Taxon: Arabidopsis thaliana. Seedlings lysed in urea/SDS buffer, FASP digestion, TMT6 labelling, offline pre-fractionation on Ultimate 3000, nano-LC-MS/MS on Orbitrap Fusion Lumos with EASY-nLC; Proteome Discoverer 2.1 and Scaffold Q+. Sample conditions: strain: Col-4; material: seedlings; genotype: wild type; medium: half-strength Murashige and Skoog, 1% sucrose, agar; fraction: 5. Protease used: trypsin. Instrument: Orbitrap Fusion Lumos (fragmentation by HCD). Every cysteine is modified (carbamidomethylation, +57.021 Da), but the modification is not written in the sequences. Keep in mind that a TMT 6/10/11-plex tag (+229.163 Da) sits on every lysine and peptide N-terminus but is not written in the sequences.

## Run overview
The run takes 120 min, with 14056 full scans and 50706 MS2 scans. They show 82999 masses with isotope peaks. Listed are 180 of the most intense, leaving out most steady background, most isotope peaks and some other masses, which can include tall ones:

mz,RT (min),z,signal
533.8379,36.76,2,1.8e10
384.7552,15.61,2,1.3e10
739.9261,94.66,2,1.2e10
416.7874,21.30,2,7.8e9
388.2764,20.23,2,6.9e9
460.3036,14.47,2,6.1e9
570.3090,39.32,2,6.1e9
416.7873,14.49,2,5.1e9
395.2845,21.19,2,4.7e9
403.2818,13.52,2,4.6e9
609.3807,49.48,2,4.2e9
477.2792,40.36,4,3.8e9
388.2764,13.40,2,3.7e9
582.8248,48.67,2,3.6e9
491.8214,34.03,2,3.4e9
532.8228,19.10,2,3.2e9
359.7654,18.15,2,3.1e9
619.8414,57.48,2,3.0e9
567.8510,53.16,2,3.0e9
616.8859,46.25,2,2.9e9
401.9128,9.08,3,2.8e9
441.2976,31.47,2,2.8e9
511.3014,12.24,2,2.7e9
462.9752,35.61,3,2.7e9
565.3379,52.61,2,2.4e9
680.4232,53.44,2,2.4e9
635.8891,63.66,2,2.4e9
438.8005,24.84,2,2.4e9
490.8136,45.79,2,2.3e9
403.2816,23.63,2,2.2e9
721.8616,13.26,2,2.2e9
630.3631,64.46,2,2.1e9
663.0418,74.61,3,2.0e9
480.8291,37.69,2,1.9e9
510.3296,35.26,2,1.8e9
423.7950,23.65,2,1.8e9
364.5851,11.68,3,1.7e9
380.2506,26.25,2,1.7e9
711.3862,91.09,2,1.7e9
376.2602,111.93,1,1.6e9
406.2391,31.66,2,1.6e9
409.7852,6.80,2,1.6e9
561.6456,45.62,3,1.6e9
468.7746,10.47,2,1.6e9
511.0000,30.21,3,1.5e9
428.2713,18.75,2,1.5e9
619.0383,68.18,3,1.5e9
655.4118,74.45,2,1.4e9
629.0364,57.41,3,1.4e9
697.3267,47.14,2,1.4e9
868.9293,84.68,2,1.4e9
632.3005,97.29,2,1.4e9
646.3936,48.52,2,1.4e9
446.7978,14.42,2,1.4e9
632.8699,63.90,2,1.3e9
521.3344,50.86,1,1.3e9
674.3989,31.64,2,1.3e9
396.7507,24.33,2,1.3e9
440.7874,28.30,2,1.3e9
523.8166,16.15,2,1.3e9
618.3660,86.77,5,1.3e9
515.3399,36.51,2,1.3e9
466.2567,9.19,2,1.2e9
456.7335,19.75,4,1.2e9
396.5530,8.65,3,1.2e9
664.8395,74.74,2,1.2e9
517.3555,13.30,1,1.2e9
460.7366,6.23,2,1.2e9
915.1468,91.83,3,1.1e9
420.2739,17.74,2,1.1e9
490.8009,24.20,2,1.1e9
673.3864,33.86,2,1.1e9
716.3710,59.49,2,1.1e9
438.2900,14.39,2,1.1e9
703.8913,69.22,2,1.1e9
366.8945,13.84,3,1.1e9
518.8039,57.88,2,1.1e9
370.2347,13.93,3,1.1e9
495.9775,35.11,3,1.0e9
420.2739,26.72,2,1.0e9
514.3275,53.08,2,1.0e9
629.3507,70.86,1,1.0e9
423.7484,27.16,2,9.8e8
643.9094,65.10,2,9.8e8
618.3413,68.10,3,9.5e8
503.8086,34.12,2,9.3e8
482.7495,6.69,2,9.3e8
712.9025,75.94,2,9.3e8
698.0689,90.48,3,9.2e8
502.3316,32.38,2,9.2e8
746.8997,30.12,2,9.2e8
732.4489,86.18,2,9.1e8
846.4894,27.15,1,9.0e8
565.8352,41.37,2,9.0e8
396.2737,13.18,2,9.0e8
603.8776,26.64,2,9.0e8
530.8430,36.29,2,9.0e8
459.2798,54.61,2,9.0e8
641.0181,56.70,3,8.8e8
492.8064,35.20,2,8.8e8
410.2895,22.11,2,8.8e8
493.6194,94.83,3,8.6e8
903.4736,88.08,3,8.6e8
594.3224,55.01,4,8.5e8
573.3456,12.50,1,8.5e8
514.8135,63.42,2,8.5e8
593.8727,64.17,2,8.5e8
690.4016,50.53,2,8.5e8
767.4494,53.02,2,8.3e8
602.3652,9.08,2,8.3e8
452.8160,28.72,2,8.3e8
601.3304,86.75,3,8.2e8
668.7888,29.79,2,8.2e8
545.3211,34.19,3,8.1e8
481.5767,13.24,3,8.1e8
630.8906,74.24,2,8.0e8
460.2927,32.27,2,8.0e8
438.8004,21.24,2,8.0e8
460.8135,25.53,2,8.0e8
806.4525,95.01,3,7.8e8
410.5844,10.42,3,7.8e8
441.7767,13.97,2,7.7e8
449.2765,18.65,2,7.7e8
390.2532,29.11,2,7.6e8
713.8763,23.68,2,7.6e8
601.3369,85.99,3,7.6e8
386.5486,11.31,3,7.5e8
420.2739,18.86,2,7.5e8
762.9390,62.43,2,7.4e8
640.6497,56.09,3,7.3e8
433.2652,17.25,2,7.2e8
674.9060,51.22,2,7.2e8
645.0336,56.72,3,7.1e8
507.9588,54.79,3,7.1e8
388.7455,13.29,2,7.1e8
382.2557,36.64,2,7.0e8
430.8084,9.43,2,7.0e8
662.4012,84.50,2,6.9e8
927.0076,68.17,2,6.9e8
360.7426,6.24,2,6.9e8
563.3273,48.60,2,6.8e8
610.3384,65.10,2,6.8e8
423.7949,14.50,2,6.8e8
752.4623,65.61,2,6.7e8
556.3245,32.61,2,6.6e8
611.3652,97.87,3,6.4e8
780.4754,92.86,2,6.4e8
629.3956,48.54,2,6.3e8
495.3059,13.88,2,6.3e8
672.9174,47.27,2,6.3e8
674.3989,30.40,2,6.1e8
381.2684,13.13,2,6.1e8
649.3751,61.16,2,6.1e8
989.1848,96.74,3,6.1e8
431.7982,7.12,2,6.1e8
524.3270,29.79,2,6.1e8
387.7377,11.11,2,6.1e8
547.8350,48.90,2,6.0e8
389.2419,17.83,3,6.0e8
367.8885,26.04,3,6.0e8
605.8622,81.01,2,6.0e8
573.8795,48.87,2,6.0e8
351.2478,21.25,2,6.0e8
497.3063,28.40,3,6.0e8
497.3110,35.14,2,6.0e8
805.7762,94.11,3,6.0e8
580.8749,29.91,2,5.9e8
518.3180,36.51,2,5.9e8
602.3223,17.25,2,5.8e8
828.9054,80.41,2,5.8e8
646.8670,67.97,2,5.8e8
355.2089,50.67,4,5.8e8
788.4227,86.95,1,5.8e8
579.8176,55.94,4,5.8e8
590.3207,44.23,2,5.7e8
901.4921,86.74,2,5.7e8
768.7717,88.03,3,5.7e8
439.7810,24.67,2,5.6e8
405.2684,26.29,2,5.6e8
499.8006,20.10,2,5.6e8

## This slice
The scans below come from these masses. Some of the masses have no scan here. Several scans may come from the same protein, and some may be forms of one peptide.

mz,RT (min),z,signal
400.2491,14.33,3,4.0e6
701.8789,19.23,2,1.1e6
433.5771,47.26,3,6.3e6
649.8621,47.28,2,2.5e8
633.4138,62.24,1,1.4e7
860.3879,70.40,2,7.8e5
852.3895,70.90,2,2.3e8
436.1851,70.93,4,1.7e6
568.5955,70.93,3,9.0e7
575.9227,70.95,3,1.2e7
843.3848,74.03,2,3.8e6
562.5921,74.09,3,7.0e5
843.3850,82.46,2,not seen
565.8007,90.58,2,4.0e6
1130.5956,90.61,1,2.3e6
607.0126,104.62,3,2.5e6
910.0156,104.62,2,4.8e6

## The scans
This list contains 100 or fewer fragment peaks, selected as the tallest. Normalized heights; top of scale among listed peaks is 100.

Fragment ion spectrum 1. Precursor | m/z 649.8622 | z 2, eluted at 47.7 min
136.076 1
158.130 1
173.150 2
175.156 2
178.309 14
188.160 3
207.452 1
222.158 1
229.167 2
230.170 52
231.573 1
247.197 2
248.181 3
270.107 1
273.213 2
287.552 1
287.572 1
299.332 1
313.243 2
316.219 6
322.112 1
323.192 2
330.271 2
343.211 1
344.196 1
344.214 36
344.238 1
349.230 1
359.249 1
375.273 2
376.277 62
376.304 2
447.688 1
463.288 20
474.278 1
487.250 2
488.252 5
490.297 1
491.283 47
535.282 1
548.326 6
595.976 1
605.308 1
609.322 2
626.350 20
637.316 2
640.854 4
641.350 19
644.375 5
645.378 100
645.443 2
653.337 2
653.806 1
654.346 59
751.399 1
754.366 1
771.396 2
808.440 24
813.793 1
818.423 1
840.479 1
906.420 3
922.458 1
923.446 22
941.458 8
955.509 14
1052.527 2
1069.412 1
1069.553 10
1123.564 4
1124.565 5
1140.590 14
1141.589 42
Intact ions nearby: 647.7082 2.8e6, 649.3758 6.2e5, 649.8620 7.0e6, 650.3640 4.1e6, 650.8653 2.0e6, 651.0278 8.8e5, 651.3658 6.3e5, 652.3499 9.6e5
Peak identities:
| m/z | ion |
|---|---|
| 645.378 | y4 |
| 376.277 | y1 |
| 654.346 | b3 |
| 230.170 | cleaved tag |
| 491.283 | b2 |
| 344.214 | b1 |
| 808.440 | y5 |
| 923.446 | b6 |
| 626.350 | a3 |
| 463.288 | a2 |
| 641.350 | precursor-NH3++ |
| 955.509 | y6 |
| 548.326 | y3 |
| 316.219 | a1 |
| 640.854 | precursor-H2O++ |
| 906.420 | b6-NH3 |
| 323.192 | y4++ |
| 637.316 | b3-NH3 |
| 751.399 | b4 |
| 474.278 | y2-NH3 |
| 359.249 | y1-NH3 |
| 136.076 | imm. Y |
| 270.107 | internal-PGD |
Best hit: NFYPGDK
Conf.: confident, 99%
Source protein: Proteasome subunit beta type-6 (PBA1, Q8LD27)

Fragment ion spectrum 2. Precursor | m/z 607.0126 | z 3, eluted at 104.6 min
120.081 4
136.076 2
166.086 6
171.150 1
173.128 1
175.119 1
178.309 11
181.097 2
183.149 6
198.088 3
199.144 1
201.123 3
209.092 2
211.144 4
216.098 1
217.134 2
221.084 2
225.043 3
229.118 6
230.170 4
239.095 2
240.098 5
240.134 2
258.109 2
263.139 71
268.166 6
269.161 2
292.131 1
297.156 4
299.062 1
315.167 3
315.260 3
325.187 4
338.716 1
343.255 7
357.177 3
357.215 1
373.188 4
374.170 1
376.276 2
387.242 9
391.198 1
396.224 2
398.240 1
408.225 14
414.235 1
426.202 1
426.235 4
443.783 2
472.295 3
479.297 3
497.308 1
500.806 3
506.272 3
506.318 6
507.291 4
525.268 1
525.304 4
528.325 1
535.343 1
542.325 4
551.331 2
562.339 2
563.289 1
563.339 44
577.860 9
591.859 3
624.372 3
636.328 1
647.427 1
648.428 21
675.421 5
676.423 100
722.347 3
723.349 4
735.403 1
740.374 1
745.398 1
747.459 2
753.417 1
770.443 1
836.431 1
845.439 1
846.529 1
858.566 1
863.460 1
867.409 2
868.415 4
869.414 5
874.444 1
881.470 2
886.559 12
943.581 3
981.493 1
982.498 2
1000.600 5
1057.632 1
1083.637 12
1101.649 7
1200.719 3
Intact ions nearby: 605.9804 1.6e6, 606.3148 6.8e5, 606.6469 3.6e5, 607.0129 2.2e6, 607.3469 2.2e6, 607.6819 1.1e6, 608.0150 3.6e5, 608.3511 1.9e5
Peak identities:
| m/z | ion |
|---|---|
| 676.423 | b4 |
| 263.139 | y2 |
| 563.339 | b3 |
| 648.428 | a4 |
| 1083.637 | b9-H2O |
| 886.559 | b6 |
| 343.255 | b1 |
| 1101.649 | b9 |
| 229.118 | internal-VE |
| 268.166 | internal-GIP |
| 166.086 | y1 |
| 506.318 | b2 |
| 183.149 | internal-IP-CO |
| 1000.600 | b8 |
| 240.098 | internal-EQ-H2O |
| 525.304 | internal-PLGGTV |
| 325.187 | internal-PLGG |
| 211.144 | internal-IP |
| 373.188 | y3-H2O |
| 426.235 | internal-PLGGT |
| 120.081 | imm. F |
| 230.170 | cleaved tag |
| 198.088 | internal-GGT-H2O |
| 315.260 | a1 |
| 943.581 | b7 |
| 315.167 | internal-GGTV |
| 201.123 | internal-TV |
| 357.177 | internal-VEQ |
| 1200.719 | b10 |
| 258.109 | internal-EQ |
| 136.076 | imm. Y |
| 199.144 | internal-VV |
| 858.566 | a6 |
| 374.170 | y3-NH3 |
| 535.343 | a3 |
| 216.098 | internal-GGT |
| 171.150 | internal-VV-CO |
| 173.128 | internal-TV-CO |
| 391.198 | y3 |
| 357.215 | internal-GTVV |
Best hit: IYGIPLGGTVVEQPF
Conf.: confident, 99%
Source protein: Proteasome subunit beta type-6 (PBA1, Q8LD27)

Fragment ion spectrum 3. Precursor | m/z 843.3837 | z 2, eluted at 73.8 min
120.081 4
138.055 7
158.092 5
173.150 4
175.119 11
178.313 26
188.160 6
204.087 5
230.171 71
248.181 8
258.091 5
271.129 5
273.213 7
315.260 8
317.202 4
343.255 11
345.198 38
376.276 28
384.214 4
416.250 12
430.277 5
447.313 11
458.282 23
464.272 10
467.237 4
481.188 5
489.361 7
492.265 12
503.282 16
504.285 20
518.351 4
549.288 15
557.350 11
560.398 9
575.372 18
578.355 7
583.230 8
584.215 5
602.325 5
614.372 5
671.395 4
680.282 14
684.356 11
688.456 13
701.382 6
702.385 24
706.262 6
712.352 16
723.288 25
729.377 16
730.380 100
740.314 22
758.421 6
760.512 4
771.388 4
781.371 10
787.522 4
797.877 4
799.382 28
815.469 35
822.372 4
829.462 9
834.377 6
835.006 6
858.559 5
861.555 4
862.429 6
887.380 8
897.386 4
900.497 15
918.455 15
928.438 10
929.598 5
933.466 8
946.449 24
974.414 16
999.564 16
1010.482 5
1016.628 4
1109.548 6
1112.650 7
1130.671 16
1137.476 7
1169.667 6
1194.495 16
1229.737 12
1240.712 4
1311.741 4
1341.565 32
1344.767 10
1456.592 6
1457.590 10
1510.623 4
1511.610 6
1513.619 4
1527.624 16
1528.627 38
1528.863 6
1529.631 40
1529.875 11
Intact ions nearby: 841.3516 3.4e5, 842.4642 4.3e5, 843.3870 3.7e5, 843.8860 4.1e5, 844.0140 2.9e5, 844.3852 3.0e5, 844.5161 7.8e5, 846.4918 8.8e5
Peak identities:
| m/z | ion |
|---|---|
| 230.171 | cleaved tag |
| 345.198 | b1 |
| 1341.565 | y12 |
| 799.382 | b5 |
| 723.288 | y7-NH3 |
| 946.449 | b6 |
| 740.314 | y7 |
| 712.352 | b4 |
| 1194.495 | y11 |
| 974.414 | y9 |
| 918.455 | a6 |
| 549.288 | b3 |
| 492.265 | b2 |
| 684.356 | a4 |
| 175.119 | y1 |
| 464.272 | a2 |
| 928.438 | b6-H2O |
| 781.371 | b5-H2O |
| 887.380 | y8 |
| 1137.476 | y10 |
| 834.377 | precursor-H2O++ |
| 158.092 | y1-NH3 |
| 317.202 | a1 |
| 120.081 | imm. F |
| 771.388 | a5 |
Best hit: DFGYSFPCD[-18.0106]GPGR
Conf.: fairly confident, 85%
Not ruled out: none of these - doubtful, 15%
Source protein: Photosystem I P700 chlorophyll a apoprotein A2 (psaB, P56767)

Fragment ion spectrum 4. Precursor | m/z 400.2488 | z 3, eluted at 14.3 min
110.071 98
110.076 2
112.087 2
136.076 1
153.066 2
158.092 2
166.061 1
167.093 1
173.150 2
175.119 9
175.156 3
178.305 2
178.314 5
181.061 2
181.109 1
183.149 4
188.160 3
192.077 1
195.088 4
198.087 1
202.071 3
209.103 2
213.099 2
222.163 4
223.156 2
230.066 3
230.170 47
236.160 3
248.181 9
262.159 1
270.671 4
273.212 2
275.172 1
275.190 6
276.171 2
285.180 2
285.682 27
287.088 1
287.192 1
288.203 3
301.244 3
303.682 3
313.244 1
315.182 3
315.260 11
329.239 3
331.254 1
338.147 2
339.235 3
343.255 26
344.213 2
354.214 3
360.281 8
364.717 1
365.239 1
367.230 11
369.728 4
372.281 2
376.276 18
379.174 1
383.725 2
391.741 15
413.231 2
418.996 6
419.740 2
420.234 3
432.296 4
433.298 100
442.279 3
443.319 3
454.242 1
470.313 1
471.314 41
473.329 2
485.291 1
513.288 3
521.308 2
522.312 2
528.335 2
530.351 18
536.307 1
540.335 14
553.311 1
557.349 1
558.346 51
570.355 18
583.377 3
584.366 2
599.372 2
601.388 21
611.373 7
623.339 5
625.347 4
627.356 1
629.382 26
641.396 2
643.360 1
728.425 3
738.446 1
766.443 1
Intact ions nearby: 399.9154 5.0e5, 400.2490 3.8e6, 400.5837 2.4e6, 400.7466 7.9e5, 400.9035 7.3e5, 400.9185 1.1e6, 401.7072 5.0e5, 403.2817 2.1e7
Peak identities:
| m/z | ion |
|---|---|
| 433.298 | y2 |
| 110.071 | imm. H |
| 558.346 | b3 |
| 230.170 | cleaved tag |
| 471.314 | b2 |
| 285.682 | y3++ |
| 629.382 | b4 |
| 343.255 | b1 |
| 601.388 | a4 |
| 570.355 | y3 |
| 376.276 | y1 |
| 530.351 | a3 |
| 540.335 | b3-H2O |
| 315.260 | a1 |
| 611.373 | b4-H2O |
| 195.088 | internal-HG |
| 420.234 | y6-NH3++ |
| 728.425 | y5 |
| 443.319 | a2 |
| 209.103 | internal-AH |
| 641.396 | y4 |
| 419.740 | y6-H2O++ |
| 383.725 | b5++ |
| 181.109 | internal-AH-CO |
| 167.093 | internal-HG-CO |
| 364.717 | y5++ |
| 766.443 | b5 |
| 738.446 | a5 |
Best hit: IQSAHGK
Conf.: confident, 99%
Source protein: Photosystem I P700 chlorophyll a apoprotein A2 (psaB, P56767)

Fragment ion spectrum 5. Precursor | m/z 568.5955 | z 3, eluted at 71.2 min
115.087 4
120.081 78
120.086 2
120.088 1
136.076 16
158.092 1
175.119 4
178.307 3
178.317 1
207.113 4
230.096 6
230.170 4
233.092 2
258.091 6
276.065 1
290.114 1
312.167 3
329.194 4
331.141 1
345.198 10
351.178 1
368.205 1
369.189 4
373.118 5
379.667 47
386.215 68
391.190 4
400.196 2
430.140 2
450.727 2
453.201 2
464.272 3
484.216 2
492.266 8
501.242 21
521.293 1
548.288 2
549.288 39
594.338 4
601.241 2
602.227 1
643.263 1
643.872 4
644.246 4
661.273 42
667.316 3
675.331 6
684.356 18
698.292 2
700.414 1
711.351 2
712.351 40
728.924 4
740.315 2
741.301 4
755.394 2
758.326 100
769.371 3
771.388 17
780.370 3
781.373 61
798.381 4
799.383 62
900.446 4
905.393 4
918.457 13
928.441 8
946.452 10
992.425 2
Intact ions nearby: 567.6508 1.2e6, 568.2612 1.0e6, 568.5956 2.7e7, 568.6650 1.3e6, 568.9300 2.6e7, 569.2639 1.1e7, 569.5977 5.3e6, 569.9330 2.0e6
Compared with scan 3, the neutral mass is about 18.01 Da heavier. Shared peaks include that scan's b1, b2, b3, b4, b5, b6 and y1. Shifted by that mass: scan 3's y7 to 758.326, y8 to 905.393, y9 to 992.425.
Peak identities:
| m/z | ion |
|---|---|
| 758.326 | y7 |
| 120.081 | imm. F |
| 386.215 | y4 |
| 799.383 | b5 |
| 781.373 | b5-H2O |
| 379.667 | y7++ |
| 661.273 | y6 |
| 712.351 | b4 |
| 549.288 | b3 |
| 501.242 | y5 |
| 684.356 | a4 |
| 771.388 | a5 |
| 136.076 | imm. Y |
| 918.457 | a6 |
| 946.452 | b6 |
| 345.198 | b1 |
| 492.266 | b2 |
| 928.441 | b6-H2O |
| 230.096 | internal-PC-CO |
| 258.091 | internal-PC |
| 373.118 | internal-PCD |
| 741.301 | y7-NH3 |
| 175.119 | y1 |
| 905.393 | y8 |
| 369.189 | y4-NH3 |
| 329.194 | y3 |
| 230.170 | cleaved tag |
| 644.246 | y6-NH3 |
| 312.167 | y3-NH3 |
| 464.272 | a2 |
| 453.201 | y8++ |
| 484.216 | y5-NH3 |
| 430.140 | internal-PCDG |
| 992.425 | y9 |
| 740.315 | y7-H2O |
| 368.205 | y4-H2O |
| 331.141 | y6++ |
| 643.263 | y6-H2O |
| 158.092 | y1-NH3 |
| 521.293 | a3 |
| 276.065 | internal-CD |
Best hit: DFGYSFPCDGPGR
Conf.: confident, 99%
Source protein: Photosystem I P700 chlorophyll a apoprotein A2 (psaB, P56767)

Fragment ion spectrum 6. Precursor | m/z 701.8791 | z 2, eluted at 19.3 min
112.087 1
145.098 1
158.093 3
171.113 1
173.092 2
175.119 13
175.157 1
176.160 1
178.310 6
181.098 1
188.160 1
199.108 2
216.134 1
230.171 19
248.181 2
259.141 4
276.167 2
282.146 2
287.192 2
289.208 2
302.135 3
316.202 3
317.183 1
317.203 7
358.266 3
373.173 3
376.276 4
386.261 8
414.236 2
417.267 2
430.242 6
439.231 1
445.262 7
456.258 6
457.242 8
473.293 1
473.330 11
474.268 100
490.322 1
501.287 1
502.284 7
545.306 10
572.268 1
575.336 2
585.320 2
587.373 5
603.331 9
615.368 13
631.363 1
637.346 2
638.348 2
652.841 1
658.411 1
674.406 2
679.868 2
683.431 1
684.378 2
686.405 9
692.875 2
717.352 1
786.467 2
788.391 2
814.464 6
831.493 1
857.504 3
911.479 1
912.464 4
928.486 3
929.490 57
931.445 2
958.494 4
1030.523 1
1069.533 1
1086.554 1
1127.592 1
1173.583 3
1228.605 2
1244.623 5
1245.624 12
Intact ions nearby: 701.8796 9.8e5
Peak identities:
| m/z | ion |
|---|---|
| 474.268 | y4 |
| 929.490 | b7 |
| 230.171 | cleaved tag |
| 175.119 | y1 |
| 615.368 | b4 |
| 686.405 | b5 |
| 457.242 | y4-NH3 |
| 445.262 | b2 |
| 502.284 | b3 |
| 317.203 | b1 |
| 814.464 | b6 |
| 456.258 | y4-H2O |
| 587.373 | a4 |
| 958.494 | y9 |
| 259.141 | y2-NH3 |
| 912.464 | b7-NH3 |
| 158.093 | y1-NH3 |
| 289.208 | a1 |
| 417.267 | a2 |
| 692.875 | precursor-H2O++ |
| 788.391 | y7 |
| 276.167 | y2 |
| 199.108 | internal-PT |
| 786.467 | a6 |
| 911.479 | b7-H2O |
| 658.411 | a5 |
| 181.098 | internal-PT-H2O |
| 112.087 | imm. R-NH3 |
| 572.268 | y5-NH3 |
| 1086.554 | y10 |
| 171.113 | internal-GL |
| 1069.533 | y10-NH3 |
| 1127.592 | b9 |
| 717.352 | y6 |
Best hit: SQGLAQDPTTR
Conf.: confident, 99%
Source protein: Photosystem I P700 chlorophyll a apoprotein A2 (psaB, P56767)

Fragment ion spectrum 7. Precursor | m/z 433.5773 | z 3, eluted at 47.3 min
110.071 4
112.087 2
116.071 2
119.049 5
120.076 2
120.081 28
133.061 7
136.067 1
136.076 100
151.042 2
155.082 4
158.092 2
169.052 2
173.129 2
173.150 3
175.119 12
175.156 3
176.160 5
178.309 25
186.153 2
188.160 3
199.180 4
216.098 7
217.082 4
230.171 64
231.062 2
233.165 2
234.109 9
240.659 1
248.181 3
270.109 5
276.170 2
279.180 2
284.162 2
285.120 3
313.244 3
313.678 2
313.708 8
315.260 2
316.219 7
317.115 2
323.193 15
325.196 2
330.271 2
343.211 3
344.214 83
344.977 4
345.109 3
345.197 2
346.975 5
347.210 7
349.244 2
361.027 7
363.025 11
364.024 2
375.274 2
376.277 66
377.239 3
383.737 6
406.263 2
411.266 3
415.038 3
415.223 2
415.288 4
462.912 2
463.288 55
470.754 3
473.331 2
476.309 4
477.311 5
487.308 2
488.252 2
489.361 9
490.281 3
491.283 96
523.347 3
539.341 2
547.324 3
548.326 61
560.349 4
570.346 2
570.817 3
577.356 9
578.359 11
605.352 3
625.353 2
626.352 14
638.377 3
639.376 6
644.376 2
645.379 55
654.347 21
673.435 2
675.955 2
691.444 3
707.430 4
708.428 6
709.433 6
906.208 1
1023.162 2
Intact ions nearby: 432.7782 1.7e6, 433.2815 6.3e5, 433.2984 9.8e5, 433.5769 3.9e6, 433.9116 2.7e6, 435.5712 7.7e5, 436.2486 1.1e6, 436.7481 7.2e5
Same neutral mass as scan 1, at another charge and at about the same time. The peaks in common include scan 1's b1, b2, b3, y1, y3, y4 and y4++.
Peak identities:
| m/z | ion |
|---|---|
| 136.076 | imm. Y |
| 491.283 | b2 |
| 344.214 | b1 |
| 376.277 | y1 |
| 230.171 | cleaved tag |
| 548.326 | y3 |
| 645.379 | y4 |
| 463.288 | a2 |
| 120.081 | imm. F |
| 654.347 | b3 |
| 323.193 | y4++ |
| 626.352 | a3 |
| 316.219 | a1 |
| 270.109 | internal-PGD |
| 155.082 | internal-PG |
Best hit: NFYPGDK
Conf.: leaning, 80%
Not ruled out: none of these - doubtful, 20%
Source protein: Proteasome subunit beta type-6 (PBA1, Q8LD27), if the peptide is right

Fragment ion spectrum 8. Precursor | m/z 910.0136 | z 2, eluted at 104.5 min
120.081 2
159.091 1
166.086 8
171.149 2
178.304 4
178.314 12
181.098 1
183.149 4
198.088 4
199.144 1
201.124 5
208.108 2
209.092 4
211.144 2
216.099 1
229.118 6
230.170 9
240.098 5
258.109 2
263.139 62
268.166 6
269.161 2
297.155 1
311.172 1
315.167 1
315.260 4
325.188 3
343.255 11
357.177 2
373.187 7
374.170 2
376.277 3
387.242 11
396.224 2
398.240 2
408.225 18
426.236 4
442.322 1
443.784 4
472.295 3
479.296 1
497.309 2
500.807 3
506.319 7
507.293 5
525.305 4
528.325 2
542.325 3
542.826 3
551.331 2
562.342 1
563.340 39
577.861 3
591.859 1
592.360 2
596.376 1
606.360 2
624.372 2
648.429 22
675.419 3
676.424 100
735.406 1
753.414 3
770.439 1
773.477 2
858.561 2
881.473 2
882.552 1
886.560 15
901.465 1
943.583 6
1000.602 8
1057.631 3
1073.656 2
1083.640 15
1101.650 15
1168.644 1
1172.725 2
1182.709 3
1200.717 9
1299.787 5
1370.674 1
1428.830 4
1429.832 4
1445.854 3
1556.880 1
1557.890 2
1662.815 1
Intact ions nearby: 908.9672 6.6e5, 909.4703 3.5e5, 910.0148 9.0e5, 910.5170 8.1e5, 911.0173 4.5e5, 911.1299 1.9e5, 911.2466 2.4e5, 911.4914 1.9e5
The same neutral mass as scan 2, at another charge and at about the same time. The peaks in common include scan 2's b4, b6, b7, b8, b9, b10, y1 and y2.
Peak identities:
| m/z | ion |
|---|---|
| 676.424 | b4 |
| 263.139 | y2 |
| 563.340 | b3 |
| 648.429 | a4 |
| 1101.650 | b9 |
| 1083.640 | b9-H2O |
| 886.560 | b6 |
| 343.255 | b1 |
| 1200.717 | b10 |
| 230.170 | cleaved tag |
| 1000.602 | b8 |
| 166.086 | y1 |
| 506.319 | b2 |
| 373.187 | y3-H2O |
| 229.118 | internal-VE |
| 268.166 | internal-GIP |
| 943.583 | b7 |
| 1299.787 | b11 |
| 201.124 | internal-TV |
| 240.098 | internal-EQ-H2O |
| 426.236 | internal-PLGGT |
| 1429.832 | b12 iso1 |
| 315.260 | a1 |
| 1428.830 | b12 |
| 198.088 | internal-GGT-H2O |
| 525.305 | internal-PLGGTV |
| 183.149 | internal-IP-CO |
| 325.188 | internal-PLGG |
| 1182.709 | b10-H2O |
| 211.144 | internal-IP |
| 1557.890 | b13 iso1 |
| 357.177 | internal-VEQ |
| 858.561 | a6 |
| 120.081 | imm. F |
| 171.149 | internal-VV-CO |
| 1073.656 | a9 |
| 1172.725 | a10 |
| 773.477 | b5 |
| 258.109 | internal-EQ |
| 374.170 | y3-NH3 |
| 315.167 | internal-GGTV |
| 1556.880 | b13 |
| 216.099 | internal-GGT |
| 199.144 | internal-VV |
Best hit: IYGIPLGGTVVEQPF
Conf.: confident, 99%
Source protein: Proteasome subunit beta type-6 (PBA1, Q8LD27)

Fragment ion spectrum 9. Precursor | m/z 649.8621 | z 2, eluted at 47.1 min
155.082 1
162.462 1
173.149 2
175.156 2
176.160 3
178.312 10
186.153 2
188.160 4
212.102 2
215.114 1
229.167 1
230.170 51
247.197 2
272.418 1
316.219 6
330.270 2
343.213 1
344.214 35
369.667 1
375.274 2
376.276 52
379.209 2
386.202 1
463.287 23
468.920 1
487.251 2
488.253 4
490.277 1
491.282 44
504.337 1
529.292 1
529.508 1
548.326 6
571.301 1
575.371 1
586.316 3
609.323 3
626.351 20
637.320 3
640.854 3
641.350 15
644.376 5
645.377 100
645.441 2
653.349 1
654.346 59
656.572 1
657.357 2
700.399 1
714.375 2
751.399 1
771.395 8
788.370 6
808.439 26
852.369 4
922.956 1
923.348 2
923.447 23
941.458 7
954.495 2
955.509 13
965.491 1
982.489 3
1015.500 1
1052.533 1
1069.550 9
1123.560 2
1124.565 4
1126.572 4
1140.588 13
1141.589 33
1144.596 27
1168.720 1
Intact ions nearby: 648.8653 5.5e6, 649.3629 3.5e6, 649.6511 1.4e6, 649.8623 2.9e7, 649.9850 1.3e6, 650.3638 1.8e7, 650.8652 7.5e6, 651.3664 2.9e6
Same precursor as scan 1. Recurring here: scan 1's b3, b4, b6, y1, y3, y4, y5 and y6.
Peak identities:
| m/z | ion |
|---|---|
| 645.377 | y4 |
| 654.346 | b3 |
| 376.276 | y1 |
| 230.170 | cleaved tag |
| 491.282 | b2 |
| 344.214 | b1 |
| 808.439 | y5 |
| 923.447 | b6 |
| 463.287 | a2 |
| 626.351 | a3 |
| 641.350 | precursor-NH3++ |
| 955.509 | y6 |
| 316.219 | a1 |
| 548.326 | y3 |
| 637.320 | b3-NH3 |
| 640.854 | precursor-H2O++ |
| 155.082 | internal-PG |
| 751.399 | b4 |
Best hit: NFYPGDK
Conf.: confident, 99%
Source protein: Proteasome subunit beta type-6 (PBA1, Q8LD27)
Probably mixed in: GGQGGAGGPGGLGGPM[+15.9949]DFGR, charge 3, m/z 649.65; its peaks: y3 379.209, b4 529.292, b5 586.316, b6 657.357, b7 714.375, b8 771.395, y8 852.369, b11 982.489

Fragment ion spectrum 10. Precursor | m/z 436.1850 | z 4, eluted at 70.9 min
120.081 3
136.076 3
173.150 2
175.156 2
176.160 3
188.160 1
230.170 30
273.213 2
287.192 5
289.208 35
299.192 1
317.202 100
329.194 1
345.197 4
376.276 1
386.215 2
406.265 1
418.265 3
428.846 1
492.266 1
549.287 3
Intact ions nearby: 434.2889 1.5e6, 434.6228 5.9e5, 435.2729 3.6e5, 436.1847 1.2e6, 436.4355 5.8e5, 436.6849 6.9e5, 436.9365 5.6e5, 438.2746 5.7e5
Peak identities:
| m/z | ion |
|---|---|
| 317.202 | a1 |
| 230.170 | cleaved tag |
| 345.197 | b1 |
| 120.081 | imm. F |
| 136.076 | imm. Y |
| 549.287 | b3 |
| 386.215 | y4 |
| 492.266 | b2 |
| 329.194 | y3 |
Best hit: DFGYSFPCDGPGR + a calcium ion in place of two protons (+37.947 Da) (site open)
Conf.: tentative, 40%
Not ruled out: none of these - tentative, 60%
Source protein: Photosystem I P700 chlorophyll a apoprotein A2 (psaB, P56767), if the peptide is right

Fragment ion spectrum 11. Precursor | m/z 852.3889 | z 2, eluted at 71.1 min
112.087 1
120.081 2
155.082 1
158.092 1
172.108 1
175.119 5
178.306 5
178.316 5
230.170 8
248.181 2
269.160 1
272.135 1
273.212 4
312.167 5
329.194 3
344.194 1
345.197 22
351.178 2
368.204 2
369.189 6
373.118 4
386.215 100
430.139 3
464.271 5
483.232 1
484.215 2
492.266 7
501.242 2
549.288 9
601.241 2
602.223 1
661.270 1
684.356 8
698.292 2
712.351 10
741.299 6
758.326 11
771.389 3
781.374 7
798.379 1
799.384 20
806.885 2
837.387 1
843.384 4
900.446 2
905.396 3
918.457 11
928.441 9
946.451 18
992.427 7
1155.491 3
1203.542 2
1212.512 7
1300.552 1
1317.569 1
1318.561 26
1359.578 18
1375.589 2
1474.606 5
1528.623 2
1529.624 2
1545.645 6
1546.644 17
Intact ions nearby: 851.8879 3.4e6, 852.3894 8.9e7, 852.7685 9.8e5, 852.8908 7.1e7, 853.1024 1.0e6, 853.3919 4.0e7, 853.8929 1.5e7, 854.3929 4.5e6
Same neutral mass as scan 5, in a different charge state and at about the same time. Shared peaks include scan 5's y1, y3, y4, y5, y6, y7, y8 and y9.
Peak identities:
| m/z | ion |
|---|---|
| 386.215 | y4 |
| 1318.561 | b9 |
| 345.197 | b1 |
| 799.384 | b5 |
| 946.451 | b6 |
| 1359.578 | y12 |
| 918.457 | a6 |
| 758.326 | y7 |
| 712.351 | b4 |
| 549.288 | b3 |
| 928.441 | b6-H2O |
| 230.170 | cleaved tag |
| 684.356 | a4 |
| 1212.512 | y11 |
| 992.427 | y9 |
| 492.266 | b2 |
| 781.374 | b5-H2O |
| 369.189 | y4-NH3 |
| 741.299 | y7-NH3 |
| 312.167 | y3-NH3 |
| 464.271 | a2 |
| 175.119 | y1 |
| 843.384 | precursor-H2O++ |
| 373.118 | internal-PCD |
| 905.396 | y8 |
| 771.389 | a5 |
| 1155.491 | y10 |
| 329.194 | y3 |
| 430.139 | internal-PCDG |
| 484.215 | y5-NH3 |
| 501.242 | y5 |
| 1375.589 | b10 |
| 368.204 | y4-H2O |
| 1203.542 | b8 |
| 120.081 | imm. F |
| 155.082 | internal-GP |
| 112.087 | imm. R-NH3 |
| 158.092 | y1-NH3 |
| 1300.552 | b9-H2O |
| 661.270 | y6 |
| 483.232 | y5-H2O |
Best hit: DFGYSFPCDGPGR
Conf.: confident, 99%
Source protein: Photosystem I P700 chlorophyll a apoprotein A2 (psaB, P56767)

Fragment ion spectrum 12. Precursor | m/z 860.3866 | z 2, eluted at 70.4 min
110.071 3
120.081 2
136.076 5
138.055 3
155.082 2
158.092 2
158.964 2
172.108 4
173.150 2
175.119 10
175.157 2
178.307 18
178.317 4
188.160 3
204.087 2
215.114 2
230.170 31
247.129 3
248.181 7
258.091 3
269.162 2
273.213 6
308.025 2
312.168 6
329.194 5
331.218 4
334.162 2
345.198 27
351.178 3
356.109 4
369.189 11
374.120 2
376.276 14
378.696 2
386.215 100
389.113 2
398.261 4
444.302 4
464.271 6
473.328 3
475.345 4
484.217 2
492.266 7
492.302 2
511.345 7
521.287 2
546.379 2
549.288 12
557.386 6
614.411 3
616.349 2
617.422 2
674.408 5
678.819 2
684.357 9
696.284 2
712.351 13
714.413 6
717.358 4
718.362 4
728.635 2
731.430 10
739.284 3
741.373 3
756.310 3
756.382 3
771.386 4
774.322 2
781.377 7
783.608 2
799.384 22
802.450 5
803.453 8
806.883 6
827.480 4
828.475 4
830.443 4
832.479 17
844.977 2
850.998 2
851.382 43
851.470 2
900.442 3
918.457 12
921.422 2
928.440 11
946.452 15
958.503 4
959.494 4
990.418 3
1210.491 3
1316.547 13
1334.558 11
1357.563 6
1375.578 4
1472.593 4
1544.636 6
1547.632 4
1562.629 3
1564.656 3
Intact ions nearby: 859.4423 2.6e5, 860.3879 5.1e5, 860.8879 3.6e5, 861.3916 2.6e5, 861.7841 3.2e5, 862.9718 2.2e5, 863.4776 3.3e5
Against scan 5, the neutral mass is about 15.99 Da heavier. Recurring here: scan 5's b2, b3, b4, b5, b6, y1, y3 and y4. Moved by the same mass: scan 5's y7 to 774.322.
Peak identities:
| m/z | ion |
|---|---|
| 386.215 | y4 |
| 851.382 | precursor-H2O++ |
| 230.170 | cleaved tag |
| 345.198 | b1 |
| 799.384 | b5 |
| 946.452 | b6 |
| 1316.547 | b9-H2O |
| 712.351 | b4 |
| 549.288 | b3 |
| 918.457 | a6 |
| 1334.558 | b9 |
| 369.189 | y4-NH3 |
| 928.440 | b6-H2O |
| 175.119 | y1 |
| 684.357 | a4 |
| 492.266 | b2 |
| 781.377 | b5-H2O |
| 1357.563 | y12-H2O |
| 464.271 | a2 |
| 312.168 | y3-NH3 |
| 136.076 | imm. Y |
| 329.194 | y3 |
| 1375.578 | y12 |
| 771.386 | a5 |
| 756.310 | y7-H2O |
| 990.418 | y9-H2O |
| 1210.491 | y11-H2O |
| 120.081 | imm. F |
| 155.082 | internal-GP |
| 484.217 | y5-NH3 |
| 774.322 | y7 |
| 389.113 | internal-P[+15.9949]CD |
| 158.092 | y1-NH3 |
| 215.114 | y2-NH3 |
Best hit: DFGYSFP[+15.9949]CDGPGR
Conf.: leaning, 75%
Not ruled out: none of these - doubtful, 25%
Source protein: Photosystem I P700 chlorophyll a apoprotein A2 (psaB, P56767), if the peptide is right

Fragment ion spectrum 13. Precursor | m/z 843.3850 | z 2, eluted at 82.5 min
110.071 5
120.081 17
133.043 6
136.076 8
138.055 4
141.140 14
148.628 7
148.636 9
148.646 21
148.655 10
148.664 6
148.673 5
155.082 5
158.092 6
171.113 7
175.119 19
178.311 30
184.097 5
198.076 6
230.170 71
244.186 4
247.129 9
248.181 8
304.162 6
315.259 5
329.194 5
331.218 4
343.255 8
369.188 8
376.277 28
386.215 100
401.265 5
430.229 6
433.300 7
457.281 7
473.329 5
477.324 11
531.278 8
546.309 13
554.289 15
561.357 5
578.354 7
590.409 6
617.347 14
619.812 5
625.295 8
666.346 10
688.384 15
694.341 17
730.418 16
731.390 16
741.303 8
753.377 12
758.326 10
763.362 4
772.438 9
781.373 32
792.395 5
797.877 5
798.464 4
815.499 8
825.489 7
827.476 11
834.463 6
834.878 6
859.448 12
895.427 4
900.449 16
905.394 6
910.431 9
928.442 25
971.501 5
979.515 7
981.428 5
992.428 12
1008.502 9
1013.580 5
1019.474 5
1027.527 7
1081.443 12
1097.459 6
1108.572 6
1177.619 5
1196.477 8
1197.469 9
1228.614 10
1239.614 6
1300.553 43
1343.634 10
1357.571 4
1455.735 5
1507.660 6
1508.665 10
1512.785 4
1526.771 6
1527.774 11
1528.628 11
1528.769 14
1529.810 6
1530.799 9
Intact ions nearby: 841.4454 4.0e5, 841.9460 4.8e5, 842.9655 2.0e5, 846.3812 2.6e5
Compared with scan 11, this peptide measures about 18.01 Da lighter. Shared peaks include that scan's y1, y3, y4, y7, y8 and y9. Moved by the same mass: that scan's b3 to 531.278, b4 to 694.341, b5 to 781.373, b6 to 928.442, b9 to 1300.553.
Peak identities:
| m/z | ion |
|---|---|
| 386.215 | y4 |
| 230.170 | cleaved tag |
| 1300.553 | b9 |
| 781.373 | b5 |
| 928.442 | b6 |
| 175.119 | y1 |
| 694.341 | b4 |
| 120.081 | imm. F |
| 900.449 | a6 |
| 753.377 | a5 |
| 992.428 | y9 |
| 758.326 | y7 |
| 666.346 | a4 |
| 910.431 | b6-H2O |
| 136.076 | imm. Y |
| 531.278 | b3 |
| 741.303 | y7-NH3 |
| 369.188 | y4-NH3 |
| 905.394 | y8 |
| 834.878 | precursor-NH3++ |
| 133.043 | imm. C(cam) |
| 158.092 | y1-NH3 |
| 329.194 | y3 |
| 1357.571 | b10 |
| 763.362 | b5-H2O |
Best hit: D[-18.0106]FGYSFPCDGPGR
Conf.: fairly confident, 85%
Not ruled out: none of these - doubtful, 15%
Source protein: Photosystem I P700 chlorophyll a apoprotein A2 (psaB, P56767)

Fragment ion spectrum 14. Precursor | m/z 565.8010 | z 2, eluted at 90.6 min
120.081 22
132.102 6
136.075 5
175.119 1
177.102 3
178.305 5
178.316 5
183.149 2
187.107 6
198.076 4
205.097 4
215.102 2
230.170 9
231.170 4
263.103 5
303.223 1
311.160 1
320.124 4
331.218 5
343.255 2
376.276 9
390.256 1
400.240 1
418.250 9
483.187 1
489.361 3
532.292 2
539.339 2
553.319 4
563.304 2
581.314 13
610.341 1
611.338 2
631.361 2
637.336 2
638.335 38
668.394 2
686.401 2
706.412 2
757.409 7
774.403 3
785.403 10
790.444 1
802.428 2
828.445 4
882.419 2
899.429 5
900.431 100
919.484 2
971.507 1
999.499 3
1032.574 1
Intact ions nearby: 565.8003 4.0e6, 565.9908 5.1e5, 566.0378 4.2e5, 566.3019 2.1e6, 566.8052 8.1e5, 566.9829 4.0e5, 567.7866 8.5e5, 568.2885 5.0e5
Peak identities:
| m/z | ion |
|---|---|
| 900.431 | b6 |
| 638.335 | b4 |
| 120.081 | imm. F |
| 581.314 | b3 |
| 785.403 | b5 |
| 230.170 | cleaved tag |
| 418.250 | b2 |
| 757.409 | a5 |
| 187.107 | internal-DV-CO |
| 132.102 | y1 |
| 136.075 | imm. Y |
| 263.103 | internal-FD |
| 331.218 | b1 |
| 231.170 | y2 |
| 553.319 | a3 |
| 205.097 | internal-GF |
| 320.124 | internal-GFD |
| 177.102 | internal-GF-CO |
| 999.499 | b7 |
| 563.304 | b3-H2O |
| 882.419 | b6-H2O |
| 215.102 | internal-DV |
| 400.240 | b2-H2O |
| 483.187 | internal-YGFD |
| 610.341 | a4 |
| 971.507 | a7 |
| 303.223 | a1 |
| 390.256 | a2 |
Best hit: TSYGFDVL
Conf.: confident, 99%
Source protein: Photosystem I P700 chlorophyll a apoprotein A2 (psaB, P56767)

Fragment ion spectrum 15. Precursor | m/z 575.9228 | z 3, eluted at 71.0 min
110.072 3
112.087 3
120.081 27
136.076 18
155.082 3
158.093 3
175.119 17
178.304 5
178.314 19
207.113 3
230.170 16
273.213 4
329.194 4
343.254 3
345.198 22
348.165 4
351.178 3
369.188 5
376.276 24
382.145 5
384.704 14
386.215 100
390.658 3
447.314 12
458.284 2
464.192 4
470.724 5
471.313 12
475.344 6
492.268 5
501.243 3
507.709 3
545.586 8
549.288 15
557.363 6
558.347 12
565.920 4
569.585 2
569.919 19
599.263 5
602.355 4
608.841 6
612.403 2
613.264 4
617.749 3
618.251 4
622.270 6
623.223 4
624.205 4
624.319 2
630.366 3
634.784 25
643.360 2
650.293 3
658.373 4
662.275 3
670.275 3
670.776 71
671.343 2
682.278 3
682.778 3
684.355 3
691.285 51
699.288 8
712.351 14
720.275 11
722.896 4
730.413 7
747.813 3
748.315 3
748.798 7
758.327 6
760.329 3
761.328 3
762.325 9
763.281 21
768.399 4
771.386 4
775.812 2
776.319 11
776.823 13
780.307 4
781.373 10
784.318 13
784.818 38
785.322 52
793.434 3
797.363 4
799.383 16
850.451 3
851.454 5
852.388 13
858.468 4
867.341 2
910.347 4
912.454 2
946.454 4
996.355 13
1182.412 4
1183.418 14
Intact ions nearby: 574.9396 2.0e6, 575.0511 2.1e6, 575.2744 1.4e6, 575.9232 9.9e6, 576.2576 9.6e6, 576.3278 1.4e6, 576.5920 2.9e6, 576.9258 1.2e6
Against scan 5, the neutral mass is about 21.98 Da heavier. Recurring here: that scan's b2, b3, b4, b5, b6, y1, y3 and y4. Shifted by that mass, divided by the ion's charge: that scan's y7 to 780.307, y7++ to 390.658, y8++ to 464.192.
Peak identities:
| m/z | ion |
|---|---|
| 386.215 | y4 |
| 691.285 | y12++ |
| 120.081 | imm. F |
| 345.198 | b1 |
| 763.281 | y7-NH3 |
| 569.919 | precursor-H2O+++ |
| 136.076 | imm. Y |
| 175.119 | y1 |
| 230.170 | cleaved tag |
| 799.383 | b5 |
| 549.288 | b3 |
| 712.351 | b4 |
| 781.373 | b5-H2O |
| 369.188 | y4-NH3 |
| 492.268 | b2 |
| 382.145 | y7-NH3++ |
| 329.194 | y3 |
| 618.251 | y11++ iso1 |
| 771.386 | a5 |
| 464.192 | y8++ |
| 910.347 | y8-NH3 |
| 780.307 | y7 |
| 946.454 | b6 |
| 158.093 | y1-NH3 |
| 684.355 | a4 |
| 112.087 | imm. R-NH3 |
| 507.709 | y9++ |
| 617.749 | y11++ |
| 682.778 | y12-NH3++ |
| 390.658 | y7++ |
| 682.278 | y12-H2O++ |
Best hit: DFGYSFPCDGPGR plus a sodium ion in place of a proton (+21.982 Da), site not determined
Conf.: fairly confident, 90%
Source protein: Photosystem I P700 chlorophyll a apoprotein A2 (psaB, P56767)

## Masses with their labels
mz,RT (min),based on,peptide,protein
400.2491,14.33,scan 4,IQSAHGK,psaB
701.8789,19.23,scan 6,SQGLAQDPTTR,psaB
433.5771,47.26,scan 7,NFYPGDK (uncertain),"PBA1, if the peptide is right"
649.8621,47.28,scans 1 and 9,NFYPGDK,PBA1
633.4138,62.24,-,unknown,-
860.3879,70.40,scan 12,DFGYSFP[+15.9949]CDGPGR (uncertain),"psaB, if the peptide is right"
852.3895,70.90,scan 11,DFGYSFPCDGPGR,psaB
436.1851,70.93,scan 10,DFGYSFPCDGPGR + a calcium ion in place of two protons (+37.947 Da) (site open) (only a guess),"psaB, if the peptide is right"
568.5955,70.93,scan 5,DFGYSFPCDGPGR,psaB
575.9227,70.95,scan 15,DFGYSFPCDGPGR + a sodium ion in place of a proton (+21.982 Da) (site open),psaB
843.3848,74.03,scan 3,DFGYSFPCD[-18.0106]GPGR,psaB
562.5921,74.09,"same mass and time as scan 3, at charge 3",DFGYSFPCD[-18.0106]GPGR,psaB
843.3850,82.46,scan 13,D[-18.0106]FGYSFPCDGPGR,psaB
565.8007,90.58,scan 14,TSYGFDVL,psaB
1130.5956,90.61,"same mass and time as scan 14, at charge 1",TSYGFDVL,psaB
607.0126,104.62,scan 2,IYGIPLGGTVVEQPF,PBA1
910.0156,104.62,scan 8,IYGIPLGGTVVEQPF,PBA1

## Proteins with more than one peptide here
- Scans 1, 2, 8 and 9: 2 peptides of Proteasome subunit beta type-6 (PBA1, Q8LD27). These scans cover residues 123-137 and 199-205 of its 233 residues. Scan 7 may belong here too.
- Scans 3, 4, 5, 6, 11, 13, 14 and 15: 4 peptides of Photosystem I P700 chlorophyll a apoprotein A2 (psaB, P56767). These scans cover residues 9-19, 463-477 and 552-564 of its 734 residues. Scans 10 and 12 may belong here too.